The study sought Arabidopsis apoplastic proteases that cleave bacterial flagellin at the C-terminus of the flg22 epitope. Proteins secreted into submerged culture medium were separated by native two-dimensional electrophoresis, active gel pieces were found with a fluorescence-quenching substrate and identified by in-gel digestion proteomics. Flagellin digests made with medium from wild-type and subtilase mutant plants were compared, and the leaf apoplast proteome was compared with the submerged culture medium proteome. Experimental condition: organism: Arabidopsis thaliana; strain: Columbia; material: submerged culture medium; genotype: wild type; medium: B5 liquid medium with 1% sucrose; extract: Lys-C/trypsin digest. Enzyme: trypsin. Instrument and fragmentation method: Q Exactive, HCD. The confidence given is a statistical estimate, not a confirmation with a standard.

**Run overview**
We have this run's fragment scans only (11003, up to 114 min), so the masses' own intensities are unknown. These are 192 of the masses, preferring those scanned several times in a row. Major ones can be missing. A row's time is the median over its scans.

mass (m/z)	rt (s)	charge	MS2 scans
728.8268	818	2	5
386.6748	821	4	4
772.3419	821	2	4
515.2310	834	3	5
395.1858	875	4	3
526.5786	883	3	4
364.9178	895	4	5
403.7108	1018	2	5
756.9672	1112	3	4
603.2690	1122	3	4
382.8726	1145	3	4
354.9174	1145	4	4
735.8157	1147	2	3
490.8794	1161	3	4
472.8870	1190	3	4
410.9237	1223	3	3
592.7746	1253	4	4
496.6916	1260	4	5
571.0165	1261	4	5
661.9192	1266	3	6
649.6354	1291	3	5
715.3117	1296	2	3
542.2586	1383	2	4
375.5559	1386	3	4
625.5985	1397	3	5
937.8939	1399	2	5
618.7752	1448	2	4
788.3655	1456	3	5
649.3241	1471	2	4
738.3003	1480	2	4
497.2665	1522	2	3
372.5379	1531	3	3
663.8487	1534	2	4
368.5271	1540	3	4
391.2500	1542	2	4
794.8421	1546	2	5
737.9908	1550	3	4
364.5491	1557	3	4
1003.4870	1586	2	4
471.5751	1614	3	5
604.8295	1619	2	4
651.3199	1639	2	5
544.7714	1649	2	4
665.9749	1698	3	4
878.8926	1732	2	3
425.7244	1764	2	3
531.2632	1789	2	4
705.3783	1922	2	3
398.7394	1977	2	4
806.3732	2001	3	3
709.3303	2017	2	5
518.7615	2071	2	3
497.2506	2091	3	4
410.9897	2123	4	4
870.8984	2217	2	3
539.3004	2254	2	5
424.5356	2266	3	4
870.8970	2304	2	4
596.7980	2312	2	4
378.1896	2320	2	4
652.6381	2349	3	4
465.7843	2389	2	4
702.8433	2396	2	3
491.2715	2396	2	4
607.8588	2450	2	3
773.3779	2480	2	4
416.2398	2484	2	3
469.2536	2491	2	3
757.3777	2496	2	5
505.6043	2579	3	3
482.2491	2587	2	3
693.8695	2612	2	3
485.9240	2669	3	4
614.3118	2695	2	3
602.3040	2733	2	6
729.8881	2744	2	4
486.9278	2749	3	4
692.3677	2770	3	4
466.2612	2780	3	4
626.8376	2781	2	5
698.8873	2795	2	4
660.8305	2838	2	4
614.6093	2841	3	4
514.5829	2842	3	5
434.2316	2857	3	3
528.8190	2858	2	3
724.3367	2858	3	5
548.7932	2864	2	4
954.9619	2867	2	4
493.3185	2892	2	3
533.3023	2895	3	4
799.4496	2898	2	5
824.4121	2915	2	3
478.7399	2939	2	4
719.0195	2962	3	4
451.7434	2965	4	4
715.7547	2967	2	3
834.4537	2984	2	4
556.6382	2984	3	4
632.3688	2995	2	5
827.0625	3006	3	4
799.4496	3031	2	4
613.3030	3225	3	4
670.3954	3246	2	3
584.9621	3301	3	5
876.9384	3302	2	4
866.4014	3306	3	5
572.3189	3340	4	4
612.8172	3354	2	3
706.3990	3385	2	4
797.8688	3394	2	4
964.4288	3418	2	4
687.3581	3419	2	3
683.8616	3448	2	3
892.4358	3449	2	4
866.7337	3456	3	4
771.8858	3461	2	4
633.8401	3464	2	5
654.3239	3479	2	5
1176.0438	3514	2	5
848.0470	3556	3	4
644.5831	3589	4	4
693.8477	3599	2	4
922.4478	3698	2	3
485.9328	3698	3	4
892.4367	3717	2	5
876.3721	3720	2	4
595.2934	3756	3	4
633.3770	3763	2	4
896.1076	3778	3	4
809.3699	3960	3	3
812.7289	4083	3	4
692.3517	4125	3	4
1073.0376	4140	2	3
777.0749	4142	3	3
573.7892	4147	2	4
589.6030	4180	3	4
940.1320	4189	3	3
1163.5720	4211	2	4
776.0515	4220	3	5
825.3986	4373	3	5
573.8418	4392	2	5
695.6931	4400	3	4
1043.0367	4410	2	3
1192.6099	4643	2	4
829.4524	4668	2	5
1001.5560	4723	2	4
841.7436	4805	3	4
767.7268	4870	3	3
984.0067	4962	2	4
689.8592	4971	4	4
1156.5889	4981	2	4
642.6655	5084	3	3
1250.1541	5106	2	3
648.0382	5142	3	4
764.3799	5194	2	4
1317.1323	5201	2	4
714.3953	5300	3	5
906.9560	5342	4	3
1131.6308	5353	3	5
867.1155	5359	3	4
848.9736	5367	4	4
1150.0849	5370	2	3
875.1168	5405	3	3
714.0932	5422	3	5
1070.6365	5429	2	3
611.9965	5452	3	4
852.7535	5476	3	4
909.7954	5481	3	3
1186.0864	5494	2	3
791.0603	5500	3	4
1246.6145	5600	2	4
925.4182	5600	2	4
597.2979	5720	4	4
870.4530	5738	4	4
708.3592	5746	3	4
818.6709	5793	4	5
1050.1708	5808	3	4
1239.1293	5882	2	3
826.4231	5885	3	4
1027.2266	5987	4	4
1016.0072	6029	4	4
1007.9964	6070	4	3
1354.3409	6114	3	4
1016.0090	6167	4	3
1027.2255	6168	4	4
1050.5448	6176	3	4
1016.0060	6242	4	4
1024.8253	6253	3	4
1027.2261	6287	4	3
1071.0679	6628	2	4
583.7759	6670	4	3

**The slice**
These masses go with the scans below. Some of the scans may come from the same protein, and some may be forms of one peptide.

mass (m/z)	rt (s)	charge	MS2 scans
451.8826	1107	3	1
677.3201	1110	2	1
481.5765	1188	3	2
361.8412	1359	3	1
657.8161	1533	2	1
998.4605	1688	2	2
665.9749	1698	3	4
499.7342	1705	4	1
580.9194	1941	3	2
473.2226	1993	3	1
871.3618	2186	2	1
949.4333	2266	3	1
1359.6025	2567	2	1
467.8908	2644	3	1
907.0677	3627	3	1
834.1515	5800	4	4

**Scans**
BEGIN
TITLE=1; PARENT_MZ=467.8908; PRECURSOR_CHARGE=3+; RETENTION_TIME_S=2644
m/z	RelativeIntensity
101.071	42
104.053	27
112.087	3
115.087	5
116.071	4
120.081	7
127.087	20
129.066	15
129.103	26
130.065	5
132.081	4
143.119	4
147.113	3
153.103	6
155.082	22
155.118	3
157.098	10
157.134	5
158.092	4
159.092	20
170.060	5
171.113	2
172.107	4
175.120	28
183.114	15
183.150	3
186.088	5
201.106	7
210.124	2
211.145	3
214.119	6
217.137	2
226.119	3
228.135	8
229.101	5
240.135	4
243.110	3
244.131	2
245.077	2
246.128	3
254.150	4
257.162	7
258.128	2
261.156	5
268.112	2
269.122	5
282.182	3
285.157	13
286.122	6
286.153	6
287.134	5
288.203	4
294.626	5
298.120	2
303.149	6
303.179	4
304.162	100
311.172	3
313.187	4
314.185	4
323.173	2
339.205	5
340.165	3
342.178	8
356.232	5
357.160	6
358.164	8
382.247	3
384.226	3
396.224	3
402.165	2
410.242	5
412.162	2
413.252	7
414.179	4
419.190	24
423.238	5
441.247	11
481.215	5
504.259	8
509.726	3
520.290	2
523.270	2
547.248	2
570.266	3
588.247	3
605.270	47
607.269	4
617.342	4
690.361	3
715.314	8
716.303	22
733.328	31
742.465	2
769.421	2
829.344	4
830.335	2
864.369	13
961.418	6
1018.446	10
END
Possible peptides: {"GAVGVGPMQWDER": "very strong, 99%"}
Protein: Pathogenesis-related protein 1 (At2g14610, P33154, Arabidopsis thaliana)
Peaks accounted for: 304.162 y(2) | 605.270 y(4) | 101.071 a(2) | 733.328 y(5) | 175.120 y(1) | 104.053 Imm-M | 129.103 internal VG-CO | 419.190 y(3) | 155.082 internal GP | 716.303 y(5)-NH3 | 159.092 Imm-W | 127.087 internal GP-CO | 129.066 b(2) | 864.369 y(6) | 285.157 b(4) | 441.247 b(6) | 1018.446 y(8) | 157.098 internal VG | 358.164 y(5)-H2O^2 | 715.314 y(5)-H2O | 228.135 b(3) | 201.106 internal PM-CO | 413.252 a(6) | 257.162 a(4) | 357.160 internal PMQ | 214.119 internal GVG | 286.153 y(2)-H2O | 286.122 internal GPM | 961.418 y(7) | 287.134 y(2)-NH3 | 356.232 a(5) | 481.215 y(7)^2 | 294.626 y(4)-NH3^2 | 229.101 internal PM | 423.238 b(6)-H2O | 143.119 internal AV-CO | 313.187 internal VGVG | 254.150 internal VGP | 414.179 internal GPMQ | 158.092 y(1)-NH3 | 509.726 y(8)^2 | 311.172 internal GVGP | 112.087 Imm-R-NH3 | 588.247 y(4)-NH3 | 384.226 b(5) | 245.077 internal DE | 402.165 y(3)-NH3 | 171.113 internal AV | 210.124 b(3)-H2O | 520.290 b(7)-H2O

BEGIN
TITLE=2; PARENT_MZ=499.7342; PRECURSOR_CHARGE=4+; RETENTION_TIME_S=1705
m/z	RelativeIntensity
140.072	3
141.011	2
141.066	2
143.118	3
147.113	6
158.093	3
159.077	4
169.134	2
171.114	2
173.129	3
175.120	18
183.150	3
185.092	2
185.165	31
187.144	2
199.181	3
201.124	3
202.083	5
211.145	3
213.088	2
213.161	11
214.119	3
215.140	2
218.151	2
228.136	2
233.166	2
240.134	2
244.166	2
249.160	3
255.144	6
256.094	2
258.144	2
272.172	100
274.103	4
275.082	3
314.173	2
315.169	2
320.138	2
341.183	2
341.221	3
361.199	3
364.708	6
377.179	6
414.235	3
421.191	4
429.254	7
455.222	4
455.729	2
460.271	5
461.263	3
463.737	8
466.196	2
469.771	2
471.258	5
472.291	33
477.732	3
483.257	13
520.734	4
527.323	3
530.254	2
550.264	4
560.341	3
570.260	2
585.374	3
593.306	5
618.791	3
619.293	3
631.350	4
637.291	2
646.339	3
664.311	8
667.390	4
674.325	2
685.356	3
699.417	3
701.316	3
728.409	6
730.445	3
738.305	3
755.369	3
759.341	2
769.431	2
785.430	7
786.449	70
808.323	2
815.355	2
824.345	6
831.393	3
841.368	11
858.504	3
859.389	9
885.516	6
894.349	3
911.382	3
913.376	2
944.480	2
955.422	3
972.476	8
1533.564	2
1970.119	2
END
Possible peptides: {"VRC[Carbamidomethyl]NNGGTIISC[Carbamidomethyl]NYDPR": "very strong, 99%"}
Protein: Pathogenesis-related protein 1 (At2g14610, P33154, Arabidopsis thaliana)
Peaks accounted for: 272.172 y(2) | 175.120 y(1) | 841.368 b(8)-H2O | 859.389 b(8) | 972.476 b(9) | 664.311 y(5) | 255.144 y(2)-NH3 | 824.345 y(6) | 550.264 y(4) | 421.191 b(8)-H2O^2 | 911.382 y(7) | 477.732 b(9)-H2O^2 | 701.316 b(6) | 894.349 y(7)-NH3 | 158.093 y(1)-NH3 | 831.393 a(8) | 530.254 b(4) | 944.480 a(9)

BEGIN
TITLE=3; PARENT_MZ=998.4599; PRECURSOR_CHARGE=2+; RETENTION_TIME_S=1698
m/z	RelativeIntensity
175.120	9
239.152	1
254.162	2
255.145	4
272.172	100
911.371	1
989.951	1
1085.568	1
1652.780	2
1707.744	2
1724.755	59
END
Same neutral mass as scan 2, at another charge and at about the same time. The peaks in common include scan 2's y(1), y(2) and y(7).
Possible peptides: {"VRC[Carbamidomethyl]NNGGTIISC[Carbamidomethyl]NYDPR": "weak, 60%", "anything else": "weak, 40%"}
Protein: Pathogenesis-related protein 1 (At2g14610, P33154, Arabidopsis thaliana), if the peptide is right
Peaks accounted for: 272.172 y(2) | 1724.755 b(15) | 175.120 y(1) | 255.145 y(2)-NH3 | 254.162 y(2)-H2O | 989.951 precursor-NH3^2 | 911.371 y(7) | 239.152 b(2)-NH3

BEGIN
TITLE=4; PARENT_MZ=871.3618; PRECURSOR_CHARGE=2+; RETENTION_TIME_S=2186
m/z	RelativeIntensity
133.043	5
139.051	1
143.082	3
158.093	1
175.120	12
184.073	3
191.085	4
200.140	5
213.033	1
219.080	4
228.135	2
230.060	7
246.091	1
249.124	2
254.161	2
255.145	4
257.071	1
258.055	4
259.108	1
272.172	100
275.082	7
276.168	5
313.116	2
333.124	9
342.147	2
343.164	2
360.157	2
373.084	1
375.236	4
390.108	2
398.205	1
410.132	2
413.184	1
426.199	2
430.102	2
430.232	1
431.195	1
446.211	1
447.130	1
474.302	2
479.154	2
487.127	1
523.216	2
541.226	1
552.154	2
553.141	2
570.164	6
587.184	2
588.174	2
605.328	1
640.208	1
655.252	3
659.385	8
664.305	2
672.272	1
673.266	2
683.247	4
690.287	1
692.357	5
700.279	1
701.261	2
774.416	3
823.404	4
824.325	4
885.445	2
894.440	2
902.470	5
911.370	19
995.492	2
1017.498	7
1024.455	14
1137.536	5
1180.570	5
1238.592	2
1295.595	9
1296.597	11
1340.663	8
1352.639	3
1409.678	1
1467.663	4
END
Against scan 2, this peptide measures about 254.20 Da lighter. Recurring here: that scan's y(1), y(2), y(5) and y(7).
Possible peptides: {"C[Carbamidomethyl]NN[Deamidated]GGTIISC[Carbamidomethyl]NYDPR": "very strong, 99%"}
Protein: Pathogenesis-related protein 1 (At2g14610, P33154, Arabidopsis thaliana)
Peaks accounted for: 272.172 y(2) | 911.370 y(7) | 1024.455 y(8) | 175.120 y(1) | 1296.597 y(11) M+1 | 1295.595 y(11) | 275.082 b(2) | 1137.536 y(9) | 133.043 a(1) | 258.055 b(2)-NH3 | 1467.663 y(13) | 255.145 y(2)-NH3 | 1352.639 y(12) | 588.174 b(6)-NH3 | 701.261 b(7)-NH3 | 430.102 b(4)-NH3 | 664.305 y(5) | 587.184 b(6)-H2O | 1238.592 y(10) | 254.161 y(2)-H2O | 390.108 b(3) | 373.084 b(3)-NH3 | 447.130 b(4) | 487.127 b(5)-NH3 | 257.071 b(2)-H2O | 700.279 b(7)-H2O | 158.093 y(1)-NH3

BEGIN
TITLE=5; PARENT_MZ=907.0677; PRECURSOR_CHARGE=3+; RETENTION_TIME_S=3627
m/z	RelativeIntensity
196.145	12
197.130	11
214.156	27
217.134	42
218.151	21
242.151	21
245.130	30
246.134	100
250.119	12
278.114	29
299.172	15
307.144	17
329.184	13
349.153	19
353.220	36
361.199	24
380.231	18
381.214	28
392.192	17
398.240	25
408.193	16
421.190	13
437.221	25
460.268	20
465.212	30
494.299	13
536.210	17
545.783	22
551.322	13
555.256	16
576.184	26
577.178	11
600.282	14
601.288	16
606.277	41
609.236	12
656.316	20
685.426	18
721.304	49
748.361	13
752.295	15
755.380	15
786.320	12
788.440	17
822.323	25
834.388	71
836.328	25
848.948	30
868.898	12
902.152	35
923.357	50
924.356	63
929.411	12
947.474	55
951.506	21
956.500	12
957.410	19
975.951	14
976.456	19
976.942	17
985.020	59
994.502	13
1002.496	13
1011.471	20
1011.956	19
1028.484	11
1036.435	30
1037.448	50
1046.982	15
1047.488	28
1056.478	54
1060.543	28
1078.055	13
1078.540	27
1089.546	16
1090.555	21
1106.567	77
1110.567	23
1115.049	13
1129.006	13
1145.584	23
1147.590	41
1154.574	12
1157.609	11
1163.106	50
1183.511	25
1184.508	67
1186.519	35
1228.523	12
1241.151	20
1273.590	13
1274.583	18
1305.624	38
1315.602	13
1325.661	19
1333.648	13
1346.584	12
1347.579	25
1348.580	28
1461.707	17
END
Possible peptides: {"ANYNYAANTC[Carbamidomethyl]N[Deamidated]GVC[Carbamidomethyl]GHYTQVVWR": "weak, 60%", "ANYNYAANTC[Carbamidomethyl]NGVC[Carbamidomethyl]GHYTQVVWR at M+1": "very weak, 15%", "anything else": "very weak, 25%"}
Deamidation and a 13C precursor both add about 1 Da.
Protein: Pathogenesis-related protein 1 (At2g14610, P33154, Arabidopsis thaliana), if the peptide is right
Peaks accounted for, taking the likeliest candidate: 1305.624 y(10) | 1047.488 y(18)^2 | 361.199 y(2) | 1145.584 y(9) | 951.506 y(7) | 460.268 y(3) | 349.153 b(3) | 1011.956 y(17)^2 | 788.440 y(6) | 1461.707 y(12) | 1129.006 y(19)^2 | 868.898 y(14)^2 | 609.236 b(5)-NH3

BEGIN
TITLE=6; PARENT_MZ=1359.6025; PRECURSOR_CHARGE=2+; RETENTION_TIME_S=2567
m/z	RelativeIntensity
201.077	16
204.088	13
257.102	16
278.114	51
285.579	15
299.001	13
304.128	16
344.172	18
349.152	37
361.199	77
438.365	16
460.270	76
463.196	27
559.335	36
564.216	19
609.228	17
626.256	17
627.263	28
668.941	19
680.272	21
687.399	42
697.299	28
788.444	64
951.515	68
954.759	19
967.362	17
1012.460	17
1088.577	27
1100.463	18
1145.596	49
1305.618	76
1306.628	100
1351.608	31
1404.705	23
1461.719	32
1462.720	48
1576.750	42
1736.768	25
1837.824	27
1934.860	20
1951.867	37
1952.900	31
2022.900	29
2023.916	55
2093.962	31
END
Possible peptides: {"ANYNYAANTC[Carbamidomethyl]NGVC[Carbamidomethyl]GHYTQVVWR": "very strong, 99%"}
Protein: Pathogenesis-related protein 1 (At2g14610, P33154, Arabidopsis thaliana)
Peaks accounted for: 1306.628 y(10) M+1 | 361.199 y(2) | 1305.618 y(10) | 460.270 y(3) | 951.515 y(7) | 788.444 y(6) | 278.114 internal NY | 1145.596 y(9) | 1462.720 y(12) M+1 | 687.399 y(5) | 349.152 b(3) | 559.335 y(4) | 1461.719 y(12) | 697.299 b(6) | 463.196 b(4) | 1088.577 y(8) | 1404.705 y(11) | 680.272 b(6)-NH3 | 344.172 y(2)-NH3 | 626.256 b(5) | 609.228 b(5)-NH3

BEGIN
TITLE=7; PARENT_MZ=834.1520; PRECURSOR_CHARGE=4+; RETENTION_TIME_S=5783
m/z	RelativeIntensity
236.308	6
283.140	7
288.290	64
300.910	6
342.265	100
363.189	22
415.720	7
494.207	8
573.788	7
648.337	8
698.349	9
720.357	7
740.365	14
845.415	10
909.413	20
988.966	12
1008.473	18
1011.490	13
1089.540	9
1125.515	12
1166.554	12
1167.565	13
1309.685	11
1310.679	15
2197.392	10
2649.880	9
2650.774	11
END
Possible peptides: {"LIHSGGPYGENLAWGSGDLSGVSAVNM[Oxidation]WVSEK": "weak, 60%", "anything else": "weak, 40%"}
Protein: Pathogenesis-related protein 1 (At2g14610, P33154, Arabidopsis thaliana), if the peptide is right
Peaks accounted for: 363.189 y(3) | 909.413 y(7) | 1008.473 y(8) | 1167.565 y(10) M+1 | 1011.490 b(10) | 1166.554 y(10) | 845.415 y(7)-CH4SO | 648.337 y(5)

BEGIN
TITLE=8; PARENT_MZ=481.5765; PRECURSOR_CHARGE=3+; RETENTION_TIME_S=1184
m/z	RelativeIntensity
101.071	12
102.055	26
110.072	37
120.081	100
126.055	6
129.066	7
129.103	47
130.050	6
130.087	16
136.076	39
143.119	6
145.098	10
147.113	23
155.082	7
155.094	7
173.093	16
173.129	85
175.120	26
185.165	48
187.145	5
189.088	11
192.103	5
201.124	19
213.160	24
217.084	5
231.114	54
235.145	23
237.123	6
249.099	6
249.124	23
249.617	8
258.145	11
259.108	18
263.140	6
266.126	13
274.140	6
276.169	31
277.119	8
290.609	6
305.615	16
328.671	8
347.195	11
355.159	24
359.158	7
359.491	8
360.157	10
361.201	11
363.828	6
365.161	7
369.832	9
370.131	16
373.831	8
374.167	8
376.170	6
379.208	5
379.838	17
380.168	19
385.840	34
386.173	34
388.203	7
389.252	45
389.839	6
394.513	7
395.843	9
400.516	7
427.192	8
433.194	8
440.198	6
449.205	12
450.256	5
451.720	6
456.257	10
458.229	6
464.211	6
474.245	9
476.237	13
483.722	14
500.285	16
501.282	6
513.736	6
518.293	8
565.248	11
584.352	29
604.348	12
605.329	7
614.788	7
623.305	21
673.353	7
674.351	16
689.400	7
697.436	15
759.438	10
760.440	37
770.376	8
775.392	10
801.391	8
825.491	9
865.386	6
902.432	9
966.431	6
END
Possible peptides: {"KKTEGEFFEAEK": "very strong, 99%"}
Protein: Large ribosomal subunit protein eL6y (RPL6B, Q9C9C6, Arabidopsis thaliana) (or a close relative)
Peaks accounted for: 120.081 Imm-F | 129.103 b(2)^2 | 102.055 Imm-E | 147.113 y(1) | 235.145 b(4)-H2O^2 | 623.305 y(5) | 130.087 y(1)-NH3 | 476.237 y(4) | 347.195 y(3) | 258.145 y(2)-H2O | 770.376 y(6) | 328.671 b(6)-NH3^2 | 673.353 b(6) | 458.229 y(4)-H2O

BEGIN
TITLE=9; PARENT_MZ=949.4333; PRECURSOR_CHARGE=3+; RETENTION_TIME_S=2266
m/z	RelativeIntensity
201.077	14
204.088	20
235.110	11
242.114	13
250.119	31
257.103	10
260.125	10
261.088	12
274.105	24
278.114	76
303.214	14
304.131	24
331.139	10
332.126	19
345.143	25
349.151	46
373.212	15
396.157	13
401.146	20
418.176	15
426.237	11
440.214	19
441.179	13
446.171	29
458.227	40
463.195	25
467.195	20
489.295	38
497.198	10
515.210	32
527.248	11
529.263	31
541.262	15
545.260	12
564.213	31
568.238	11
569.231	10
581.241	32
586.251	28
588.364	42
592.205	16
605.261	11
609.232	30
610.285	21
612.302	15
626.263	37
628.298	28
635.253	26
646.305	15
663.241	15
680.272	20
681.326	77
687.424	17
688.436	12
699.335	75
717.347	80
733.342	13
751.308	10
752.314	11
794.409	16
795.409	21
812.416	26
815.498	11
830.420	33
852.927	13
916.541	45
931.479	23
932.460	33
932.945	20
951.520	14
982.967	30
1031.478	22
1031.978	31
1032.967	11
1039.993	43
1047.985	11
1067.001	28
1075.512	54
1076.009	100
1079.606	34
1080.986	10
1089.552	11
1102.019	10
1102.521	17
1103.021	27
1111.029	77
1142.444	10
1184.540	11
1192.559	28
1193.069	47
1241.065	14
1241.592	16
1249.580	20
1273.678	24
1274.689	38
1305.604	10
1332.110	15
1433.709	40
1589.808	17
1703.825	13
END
Relative to scan 6, this peptide measures about 128.09 Da heavier. Shared peaks include that scan's b(3), b(4) and b(5). Moved by the same mass: scan 6's y(2) to 489.295 (y(3) here), y(3) to 588.364 (y(4) here), y(4) to 687.424 (y(5) here), y(5) to 815.498 (y(6) here), y(6) to 916.541 (y(7) here).
Possible peptides: {"ANYNYAANTC[Carbamidomethyl]NGVC[Carbamidomethyl]GHYTQVVWRK": "very strong, 99%"}
Protein: Pathogenesis-related protein 1 (At2g14610, P33154, Arabidopsis thaliana)
Peaks accounted for: 1076.009 y(18)^2 M+1 | 1111.029 y(19)^2 | 1075.512 y(18)^2 | 1193.069 y(20)^2 M+1 | 349.151 b(3) | 916.541 y(7) | 1039.993 y(17)^2 | 588.364 y(4) | 1433.709 y(11) | 489.295 y(3) | 626.263 b(5) | 1079.606 y(8) | 1031.978 y(17)-NH3^2 M+1 | 982.967 y(16)^2 | 609.232 b(5)-NH3 | 446.171 b(4)-NH3 | 1067.001 y(18)-NH3^2 | 1192.559 y(20)^2 | 1103.021 y(19)-NH3^2 M+1 | 463.195 b(4) | 1273.678 y(10) | 1031.478 y(17)-NH3^2 | 795.409 y(13)^2 | 1249.580 y(21)^2 | 680.272 b(6)-NH3 | 332.126 b(3)-NH3 | 1589.808 y(13) | 1102.521 y(19)-NH3^2 | 687.424 y(5) | 303.214 y(2) | 1241.065 y(21)-NH3^2 | 441.179 internal YNY | 1703.825 y(14) | 815.498 y(6) | 751.308 b(7)-NH3 | 331.139 b(3)-H2O | 1102.019 y(19)-H2O^2

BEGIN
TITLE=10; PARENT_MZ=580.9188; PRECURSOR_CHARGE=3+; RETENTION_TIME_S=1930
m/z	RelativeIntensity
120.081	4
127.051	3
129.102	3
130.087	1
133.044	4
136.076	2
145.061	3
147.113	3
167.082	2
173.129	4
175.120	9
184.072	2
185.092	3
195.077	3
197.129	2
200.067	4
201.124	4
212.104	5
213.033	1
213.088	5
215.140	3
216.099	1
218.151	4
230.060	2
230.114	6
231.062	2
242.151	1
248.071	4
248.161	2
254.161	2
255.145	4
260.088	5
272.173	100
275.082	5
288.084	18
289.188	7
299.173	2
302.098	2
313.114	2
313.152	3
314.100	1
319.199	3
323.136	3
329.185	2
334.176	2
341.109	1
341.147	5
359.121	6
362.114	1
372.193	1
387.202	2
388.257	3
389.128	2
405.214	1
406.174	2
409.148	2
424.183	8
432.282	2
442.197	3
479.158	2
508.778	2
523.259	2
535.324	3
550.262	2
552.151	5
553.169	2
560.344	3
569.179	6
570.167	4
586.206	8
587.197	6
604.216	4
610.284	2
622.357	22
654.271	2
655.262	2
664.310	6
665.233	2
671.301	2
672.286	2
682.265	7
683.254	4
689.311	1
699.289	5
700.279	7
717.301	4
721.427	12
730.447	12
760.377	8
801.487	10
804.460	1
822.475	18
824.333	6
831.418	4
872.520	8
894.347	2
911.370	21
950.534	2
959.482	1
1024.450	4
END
Against scan 4, this peptide measures about 0.97 Da lighter. Shared peaks include scan 4's b(2), y(1), y(2), y(5), y(7) and y(8). Moved by the same mass: that scan's b(3) to 389.128.
Possible peptides: {"C[Carbamidomethyl]NNGGTIISC[Carbamidomethyl]NYDPR": "very strong, 99%"}
Protein: Pathogenesis-related protein 1 (At2g14610, P33154, Arabidopsis thaliana)
Peaks accounted for: 272.173 y(2) | 911.370 y(7) | 175.120 y(1) | 586.206 b(6)-H2O | 700.279 b(7)-NH3 | 824.333 y(6) | 664.310 y(5) | 587.197 b(6)-NH3 | 699.289 b(7)-H2O | 275.082 b(2) | 255.145 y(2)-NH3 | 604.216 b(6) | 717.301 b(7) | 1024.450 y(8) | 133.044 a(1) | 254.161 y(2)-H2O | 387.202 y(3) | 550.262 y(4) | 389.128 b(3) | 329.185 internal GGTI | 553.169 internal C[Carbamidomethyl]NYD | 136.076 Imm-Y | 894.347 y(7)-NH3 | 362.114 internal SC[Carbamidomethyl]N | 216.099 internal GGT

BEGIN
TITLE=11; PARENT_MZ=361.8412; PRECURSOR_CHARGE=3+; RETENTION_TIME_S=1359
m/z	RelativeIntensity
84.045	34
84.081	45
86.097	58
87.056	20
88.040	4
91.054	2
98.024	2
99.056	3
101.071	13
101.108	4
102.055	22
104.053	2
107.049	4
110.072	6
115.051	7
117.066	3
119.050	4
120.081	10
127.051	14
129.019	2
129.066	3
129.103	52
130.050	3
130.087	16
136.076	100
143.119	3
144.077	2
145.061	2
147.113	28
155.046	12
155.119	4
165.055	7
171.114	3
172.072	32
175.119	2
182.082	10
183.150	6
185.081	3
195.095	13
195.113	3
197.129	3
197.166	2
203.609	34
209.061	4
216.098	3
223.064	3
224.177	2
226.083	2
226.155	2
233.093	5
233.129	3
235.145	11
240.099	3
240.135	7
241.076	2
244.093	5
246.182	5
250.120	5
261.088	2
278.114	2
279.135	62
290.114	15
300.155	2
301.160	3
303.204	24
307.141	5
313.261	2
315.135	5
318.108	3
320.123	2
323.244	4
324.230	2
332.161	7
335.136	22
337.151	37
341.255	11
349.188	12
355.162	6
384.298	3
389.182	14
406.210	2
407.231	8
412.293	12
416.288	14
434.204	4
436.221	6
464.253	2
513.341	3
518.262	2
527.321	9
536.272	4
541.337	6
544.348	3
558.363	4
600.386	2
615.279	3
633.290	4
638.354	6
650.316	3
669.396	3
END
Possible peptides: {"GNYVNEKPY": "very strong, 99%"}
Protein: Pathogenesis-related protein 1 (At2g14610, P33154, Arabidopsis thaliana)
Peaks accounted for: 136.076 Imm-Y | 279.135 y(2) | 84.081 Imm-K-NH3 | 84.045 Imm-E-H2O | 172.072 b(2) | 335.136 b(3) | 102.055 Imm-E | 87.056 Imm-N | 155.046 b(2)-NH3 | 182.082 y(1) | 407.231 y(3) | 307.141 a(3) | 633.290 y(5)-NH3 | 101.108 Imm-K | 536.272 y(4) | 434.204 b(4) | 650.316 y(5) | 318.108 b(3)-NH3 | 518.262 y(4)-H2O | 144.077 a(2) | 406.210 a(4)

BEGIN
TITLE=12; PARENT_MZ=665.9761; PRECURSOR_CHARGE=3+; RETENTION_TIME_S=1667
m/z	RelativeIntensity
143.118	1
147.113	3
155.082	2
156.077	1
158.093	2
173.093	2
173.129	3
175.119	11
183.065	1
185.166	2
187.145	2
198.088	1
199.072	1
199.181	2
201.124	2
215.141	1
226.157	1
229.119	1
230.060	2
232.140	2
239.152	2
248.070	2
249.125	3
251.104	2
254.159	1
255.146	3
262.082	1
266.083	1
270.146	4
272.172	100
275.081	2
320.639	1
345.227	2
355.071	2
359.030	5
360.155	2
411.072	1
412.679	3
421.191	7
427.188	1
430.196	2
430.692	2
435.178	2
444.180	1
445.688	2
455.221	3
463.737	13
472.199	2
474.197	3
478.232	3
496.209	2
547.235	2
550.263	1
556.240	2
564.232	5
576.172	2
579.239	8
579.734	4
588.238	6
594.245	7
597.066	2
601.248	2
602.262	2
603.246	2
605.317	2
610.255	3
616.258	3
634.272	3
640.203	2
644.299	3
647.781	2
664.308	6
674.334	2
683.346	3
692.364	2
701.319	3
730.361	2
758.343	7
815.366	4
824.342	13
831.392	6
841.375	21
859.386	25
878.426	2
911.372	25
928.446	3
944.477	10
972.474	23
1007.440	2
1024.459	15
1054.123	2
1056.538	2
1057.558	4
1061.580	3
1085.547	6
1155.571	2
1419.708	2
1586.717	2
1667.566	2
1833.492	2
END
The same neutral mass as scan 2, at another charge. Shared peaks include scan 2's b(8), b(9), y(1), y(2), y(4), y(5), y(6) and y(7).
Possible peptides: {"VRC[Carbamidomethyl]NNGGTIISC[Carbamidomethyl]NYDPR": "very strong, 99%"}
Protein: Pathogenesis-related protein 1 (At2g14610, P33154, Arabidopsis thaliana)
Peaks accounted for: 272.172 y(2) | 911.372 y(7) | 859.386 b(8) | 972.474 b(9) | 841.375 b(8)-H2O | 1024.459 y(8) | 824.342 y(6) | 175.119 y(1) | 944.477 a(9) | 758.343 b(7) | 421.191 b(8)-H2O^2 | 831.392 a(8) | 1085.547 b(10) | 664.308 y(5) | 1057.558 a(10) | 255.146 y(2)-NH3 | 701.319 b(6) | 644.299 b(5) | 173.129 internal IS-CO | 412.679 y(6)^2 | 478.232 b(9)-NH3^2 | 187.145 internal TI-CO | 1007.440 y(8)-NH3 | 430.196 b(8)^2 | 158.093 y(1)-NH3 | 201.124 internal IS | 1155.571 b(11)-NH3 | 239.152 b(2)-NH3 | 248.070 internal SC[Carbamidomethyl] | 275.081 internal C[Carbamidomethyl]N | 230.060 internal SC[Carbamidomethyl]-H2O | 550.263 y(4) | 215.141 internal TI

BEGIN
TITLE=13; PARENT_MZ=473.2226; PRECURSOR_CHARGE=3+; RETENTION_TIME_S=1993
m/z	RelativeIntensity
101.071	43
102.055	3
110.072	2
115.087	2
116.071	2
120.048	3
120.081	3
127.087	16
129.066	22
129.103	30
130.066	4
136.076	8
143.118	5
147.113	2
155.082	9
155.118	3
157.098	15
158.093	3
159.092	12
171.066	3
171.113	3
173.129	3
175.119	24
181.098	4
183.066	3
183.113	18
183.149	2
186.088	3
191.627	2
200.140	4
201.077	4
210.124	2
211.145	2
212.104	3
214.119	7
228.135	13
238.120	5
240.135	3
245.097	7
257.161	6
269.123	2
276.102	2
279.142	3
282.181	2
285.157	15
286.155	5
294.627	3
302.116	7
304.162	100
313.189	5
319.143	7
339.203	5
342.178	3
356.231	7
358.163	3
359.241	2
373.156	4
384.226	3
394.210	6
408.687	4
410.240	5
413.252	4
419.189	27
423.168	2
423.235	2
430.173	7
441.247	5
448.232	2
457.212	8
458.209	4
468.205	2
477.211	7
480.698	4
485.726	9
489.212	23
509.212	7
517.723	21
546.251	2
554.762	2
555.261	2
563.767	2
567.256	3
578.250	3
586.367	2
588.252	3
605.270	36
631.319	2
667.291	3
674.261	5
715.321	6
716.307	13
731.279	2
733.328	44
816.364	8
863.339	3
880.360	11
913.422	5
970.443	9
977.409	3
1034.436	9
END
Compared with scan 1, this peptide measures about 16.00 Da heavier. Shared peaks include that scan's b(4), b(5), b(6), y(1), y(2), y(3), y(4) and y(5). Shifted by that mass, divided by the ion's charge: scan 1's y(6) to 880.360, y(7) to 977.409, y(7)^2 to 489.212, y(8) to 1034.436, y(8)^2 to 517.723.
Possible peptides: {"GAVGVGPM[Oxidation]QWDER": "very strong, 99%"}
Protein: Pathogenesis-related protein 1 (At2g14610, P33154, Arabidopsis thaliana)
Peaks accounted for: 304.162 y(2) | 733.328 y(5) | 101.071 a(2) | 605.270 y(4) | 129.103 internal VG-CO | 419.189 y(3) | 175.119 y(1) | 489.212 y(7)^2 | 129.066 b(2) | 517.723 y(8)^2 | 127.087 internal GP-CO | 157.098 internal VG | 285.157 b(4) | 716.307 y(5)-NH3 | 228.135 b(3) | 159.092 Imm-W | 880.360 y(6) | 155.082 internal GP | 970.443 y(8)-CH4SO | 485.726 y(8)-CH4SO^2 | 1034.436 y(8) | 816.364 y(6)-CH4SO | 457.212 y(7)-CH4SO^2 | 245.097 internal PM[Oxidation] | 214.119 internal GVG | 356.231 a(5) | 302.116 internal WD | 430.173 internal QWD | 509.212 y(8)-NH3^2 | 715.321 y(5)-H2O | 257.161 a(4) | 441.247 b(6) | 913.422 y(7)-CH4SO | 143.118 internal AV-CO | 286.155 y(2)-H2O | 313.189 internal VGVG | 674.261 internal PM[Oxidation]QWD | 200.140 a(3) | 413.252 a(6) | 480.698 y(7)-NH3^2 | 373.156 internal PM[Oxidation]Q | 102.055 Imm-E | 977.409 y(7) | 171.113 internal AV | 158.093 y(1)-NH3 | 863.339 y(6)-NH3 | 567.256 y(9)^2 | 294.627 y(4)-NH3^2 | 358.163 y(5)-H2O^2 | 384.226 b(5) | 423.235 b(6)-H2O | 276.102 internal M[Oxidation]Q | 210.124 b(3)-H2O

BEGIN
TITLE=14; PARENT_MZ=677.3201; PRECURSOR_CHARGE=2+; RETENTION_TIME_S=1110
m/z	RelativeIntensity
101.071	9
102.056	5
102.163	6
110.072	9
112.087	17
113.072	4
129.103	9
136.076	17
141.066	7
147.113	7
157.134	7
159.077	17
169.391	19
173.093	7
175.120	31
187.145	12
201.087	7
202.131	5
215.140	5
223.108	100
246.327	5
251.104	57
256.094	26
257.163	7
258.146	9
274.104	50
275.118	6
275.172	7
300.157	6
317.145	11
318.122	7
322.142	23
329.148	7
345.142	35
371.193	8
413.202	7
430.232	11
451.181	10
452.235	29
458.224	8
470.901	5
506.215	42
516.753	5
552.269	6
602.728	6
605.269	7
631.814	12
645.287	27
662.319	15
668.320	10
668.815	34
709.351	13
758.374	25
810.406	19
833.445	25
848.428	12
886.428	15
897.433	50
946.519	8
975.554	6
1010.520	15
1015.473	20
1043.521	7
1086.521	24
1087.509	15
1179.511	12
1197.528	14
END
Possible peptides: {"SYAEQLRGNC[Carbamidomethyl]R": "very strong, 99%"}
Protein: Pathogenesis-related protein 1 (At2g14610, P33154, Arabidopsis thaliana)
Peaks accounted for: 223.108 a(2) | 251.104 b(2) | 506.215 y(4) | 668.815 precursor-NH3^2 | 175.120 y(1) | 452.235 y(7)^2 | 645.287 y(5)-NH3 | 758.374 y(6)-NH3 | 1086.521 y(9)-NH3 | 322.142 b(3) | 1015.473 y(8)-NH3 | 112.087 Imm-R-NH3 | 136.076 Imm-Y | 662.319 y(5) | 886.428 y(7)-NH3 | 848.428 b(7) | 1179.511 b(10) | 451.181 b(4) | 668.320 precursor-H2O^2 | 101.071 Imm-Q | 371.193 internal EQL | 318.122 y(2)-NH3 | 329.148 internal AEQ | 173.093 internal AE-CO | 201.087 internal AE | 552.269 y(9)^2 | 516.753 y(8)^2 | 102.056 Imm-E

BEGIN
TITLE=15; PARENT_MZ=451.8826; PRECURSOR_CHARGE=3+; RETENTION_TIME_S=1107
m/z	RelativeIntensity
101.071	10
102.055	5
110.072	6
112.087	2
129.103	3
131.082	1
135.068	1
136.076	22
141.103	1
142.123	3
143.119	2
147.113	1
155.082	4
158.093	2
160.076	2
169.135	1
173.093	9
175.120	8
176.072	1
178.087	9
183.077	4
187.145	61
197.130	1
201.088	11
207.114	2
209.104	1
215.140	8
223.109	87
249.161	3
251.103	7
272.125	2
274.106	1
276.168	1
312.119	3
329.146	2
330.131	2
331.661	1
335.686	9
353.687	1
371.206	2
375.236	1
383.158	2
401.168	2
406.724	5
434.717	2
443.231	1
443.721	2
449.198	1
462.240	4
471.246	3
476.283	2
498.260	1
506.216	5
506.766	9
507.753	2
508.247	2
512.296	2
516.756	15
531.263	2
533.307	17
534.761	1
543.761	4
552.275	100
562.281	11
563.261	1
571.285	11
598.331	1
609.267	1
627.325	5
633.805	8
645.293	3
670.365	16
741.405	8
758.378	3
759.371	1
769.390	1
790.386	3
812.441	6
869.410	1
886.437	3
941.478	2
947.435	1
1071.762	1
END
Same neutral mass as scan 14, in a different charge state and at about the same time. Recurring here: scan 14's b(2), y(1), y(4), y(8)^2 and y(9)^2.
Possible peptides: {"SYAEQLRGNC[Carbamidomethyl]R": "very strong, 99%"}
Protein: Pathogenesis-related protein 1 (At2g14610, P33154, Arabidopsis thaliana)
Peaks accounted for: 552.275 y(9)^2 | 223.109 a(2) | 136.076 Imm-Y | 516.756 y(8)^2 | 201.088 internal AE | 101.071 Imm-Q | 173.093 internal AE-CO | 633.805 y(10)^2 | 175.120 y(1) | 251.103 b(2) | 102.055 Imm-E | 506.216 y(4) | 543.761 y(9)-NH3^2 | 183.077 internal AE-H2O | 645.293 y(5)-NH3 | 758.378 y(6)-NH3 | 886.437 y(7)-NH3 | 112.087 Imm-R-NH3 | 329.146 internal AEQ | 507.753 y(8)-H2O^2 | 508.247 y(8)-NH3^2 | 158.093 y(1)-NH3 | 443.721 y(7)-NH3^2 | 449.198 y(3) | 331.661 y(5)^2
Probable co-eluting peptide: TIEAEAAHGTVTR (3+), giving 215.140 b(2) | 276.168 y(2) | 375.236 y(3) | 476.283 y(4) | 533.307 y(5) | 670.365 y(6) | 741.405 y(7) | 812.441 y(8) | 941.478 y(9)

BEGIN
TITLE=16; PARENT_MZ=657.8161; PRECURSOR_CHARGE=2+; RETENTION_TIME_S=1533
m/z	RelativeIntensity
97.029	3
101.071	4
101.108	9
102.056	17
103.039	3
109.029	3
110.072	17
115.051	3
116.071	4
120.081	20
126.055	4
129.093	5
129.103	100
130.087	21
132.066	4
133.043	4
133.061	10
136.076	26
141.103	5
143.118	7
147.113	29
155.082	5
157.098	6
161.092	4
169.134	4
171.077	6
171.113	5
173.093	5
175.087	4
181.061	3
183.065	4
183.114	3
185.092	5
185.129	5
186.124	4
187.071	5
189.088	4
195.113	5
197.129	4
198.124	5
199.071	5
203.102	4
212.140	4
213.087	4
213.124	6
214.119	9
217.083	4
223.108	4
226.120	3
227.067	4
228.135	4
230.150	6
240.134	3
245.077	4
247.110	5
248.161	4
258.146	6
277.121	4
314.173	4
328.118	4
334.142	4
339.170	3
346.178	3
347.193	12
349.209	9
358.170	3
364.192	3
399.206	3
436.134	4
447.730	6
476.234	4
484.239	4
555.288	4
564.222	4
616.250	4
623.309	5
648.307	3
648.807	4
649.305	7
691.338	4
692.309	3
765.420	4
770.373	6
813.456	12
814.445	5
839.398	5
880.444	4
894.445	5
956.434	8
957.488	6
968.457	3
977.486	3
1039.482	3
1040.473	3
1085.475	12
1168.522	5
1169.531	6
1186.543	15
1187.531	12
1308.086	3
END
Relative to scan 8, the neutral mass is about 128.09 Da lighter. Recurring here: that scan's y(1), y(3), y(4), y(5) and y(6).
Possible peptides: {"KTEGEFFEAEK": "very strong, 99%"}
Protein: Large ribosomal subunit protein eL6y (RPL6B, Q9C9C6, Arabidopsis thaliana) (or a close relative)
Peaks accounted for: 129.103 y(1)-H2O | 147.113 y(1) | 130.087 y(1)-NH3 | 120.081 Imm-F | 102.056 Imm-E | 1186.543 y(10) | 347.193 y(3) | 1085.475 y(9) | 101.108 a(1) | 956.434 y(8) | 649.305 precursor-NH3^2 | 258.146 y(2)-H2O | 213.124 b(2)-NH3 | 770.373 y(6) | 1169.531 b(10) M+1 | 230.150 b(2) | 623.309 y(5) | 1168.522 b(10) | 839.398 b(7) | 334.142 internal GEF | 648.807 precursor-H2O^2 | 212.140 b(2)-H2O | 476.234 y(4) | 1039.482 b(9)

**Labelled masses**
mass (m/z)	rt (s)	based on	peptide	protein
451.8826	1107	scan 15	SYAEQLRGNC[Carbamidomethyl]R	At2g14610
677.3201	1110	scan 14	SYAEQLRGNC[Carbamidomethyl]R	At2g14610
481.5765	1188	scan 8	KKTEGEFFEAEK	RPL6B (or a close relative)
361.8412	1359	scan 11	GNYVNEKPY	At2g14610
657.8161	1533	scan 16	KTEGEFFEAEK	RPL6B (or a close relative)
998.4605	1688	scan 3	VRC[Carbamidomethyl]NNGGTIISC[Carbamidomethyl]NYDPR (uncertain)	At2g14610, if the peptide is right
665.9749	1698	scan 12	VRC[Carbamidomethyl]NNGGTIISC[Carbamidomethyl]NYDPR	At2g14610
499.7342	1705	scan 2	VRC[Carbamidomethyl]NNGGTIISC[Carbamidomethyl]NYDPR	At2g14610
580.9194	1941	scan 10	C[Carbamidomethyl]NNGGTIISC[Carbamidomethyl]NYDPR	At2g14610
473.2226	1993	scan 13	GAVGVGPM[Oxidation]QWDER	At2g14610
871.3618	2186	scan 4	C[Carbamidomethyl]NN[Deamidated]GGTIISC[Carbamidomethyl]NYDPR	At2g14610
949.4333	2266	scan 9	ANYNYAANTC[Carbamidomethyl]NGVC[Carbamidomethyl]GHYTQVVWRK	At2g14610
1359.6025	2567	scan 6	ANYNYAANTC[Carbamidomethyl]NGVC[Carbamidomethyl]GHYTQVVWR	At2g14610
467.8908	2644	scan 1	GAVGVGPMQWDER	At2g14610
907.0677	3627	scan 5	ANYNYAANTC[Carbamidomethyl]N[Deamidated]GVC[Carbamidomethyl]GHYTQVVWR (uncertain)	At2g14610, if the peptide is right
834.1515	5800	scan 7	LIHSGGPYGENLAWGSGDLSGVSAVNM[Oxidation]WVSEK (uncertain)	At2g14610, if the peptide is right

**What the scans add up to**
- Scans 1, 2, 4, 6, 9, 10, 11, 12, 13, 14 and 15: 7 peptides of Pathogenesis-related protein 1 (At2g14610, P33154, Arabidopsis thaliana). These scans cover residues 42-54, 61-71, 104-127 and 136-161 of its 161 residues. Scans 3, 5 and 7 may belong here too.
- Scans 8 and 16: 2 peptides of Large ribosomal subunit protein eL6y (RPL6B, Q9C9C6, Arabidopsis thaliana). These scans cover residues 170-181 of its 233 residues. Each could also come from a close relative.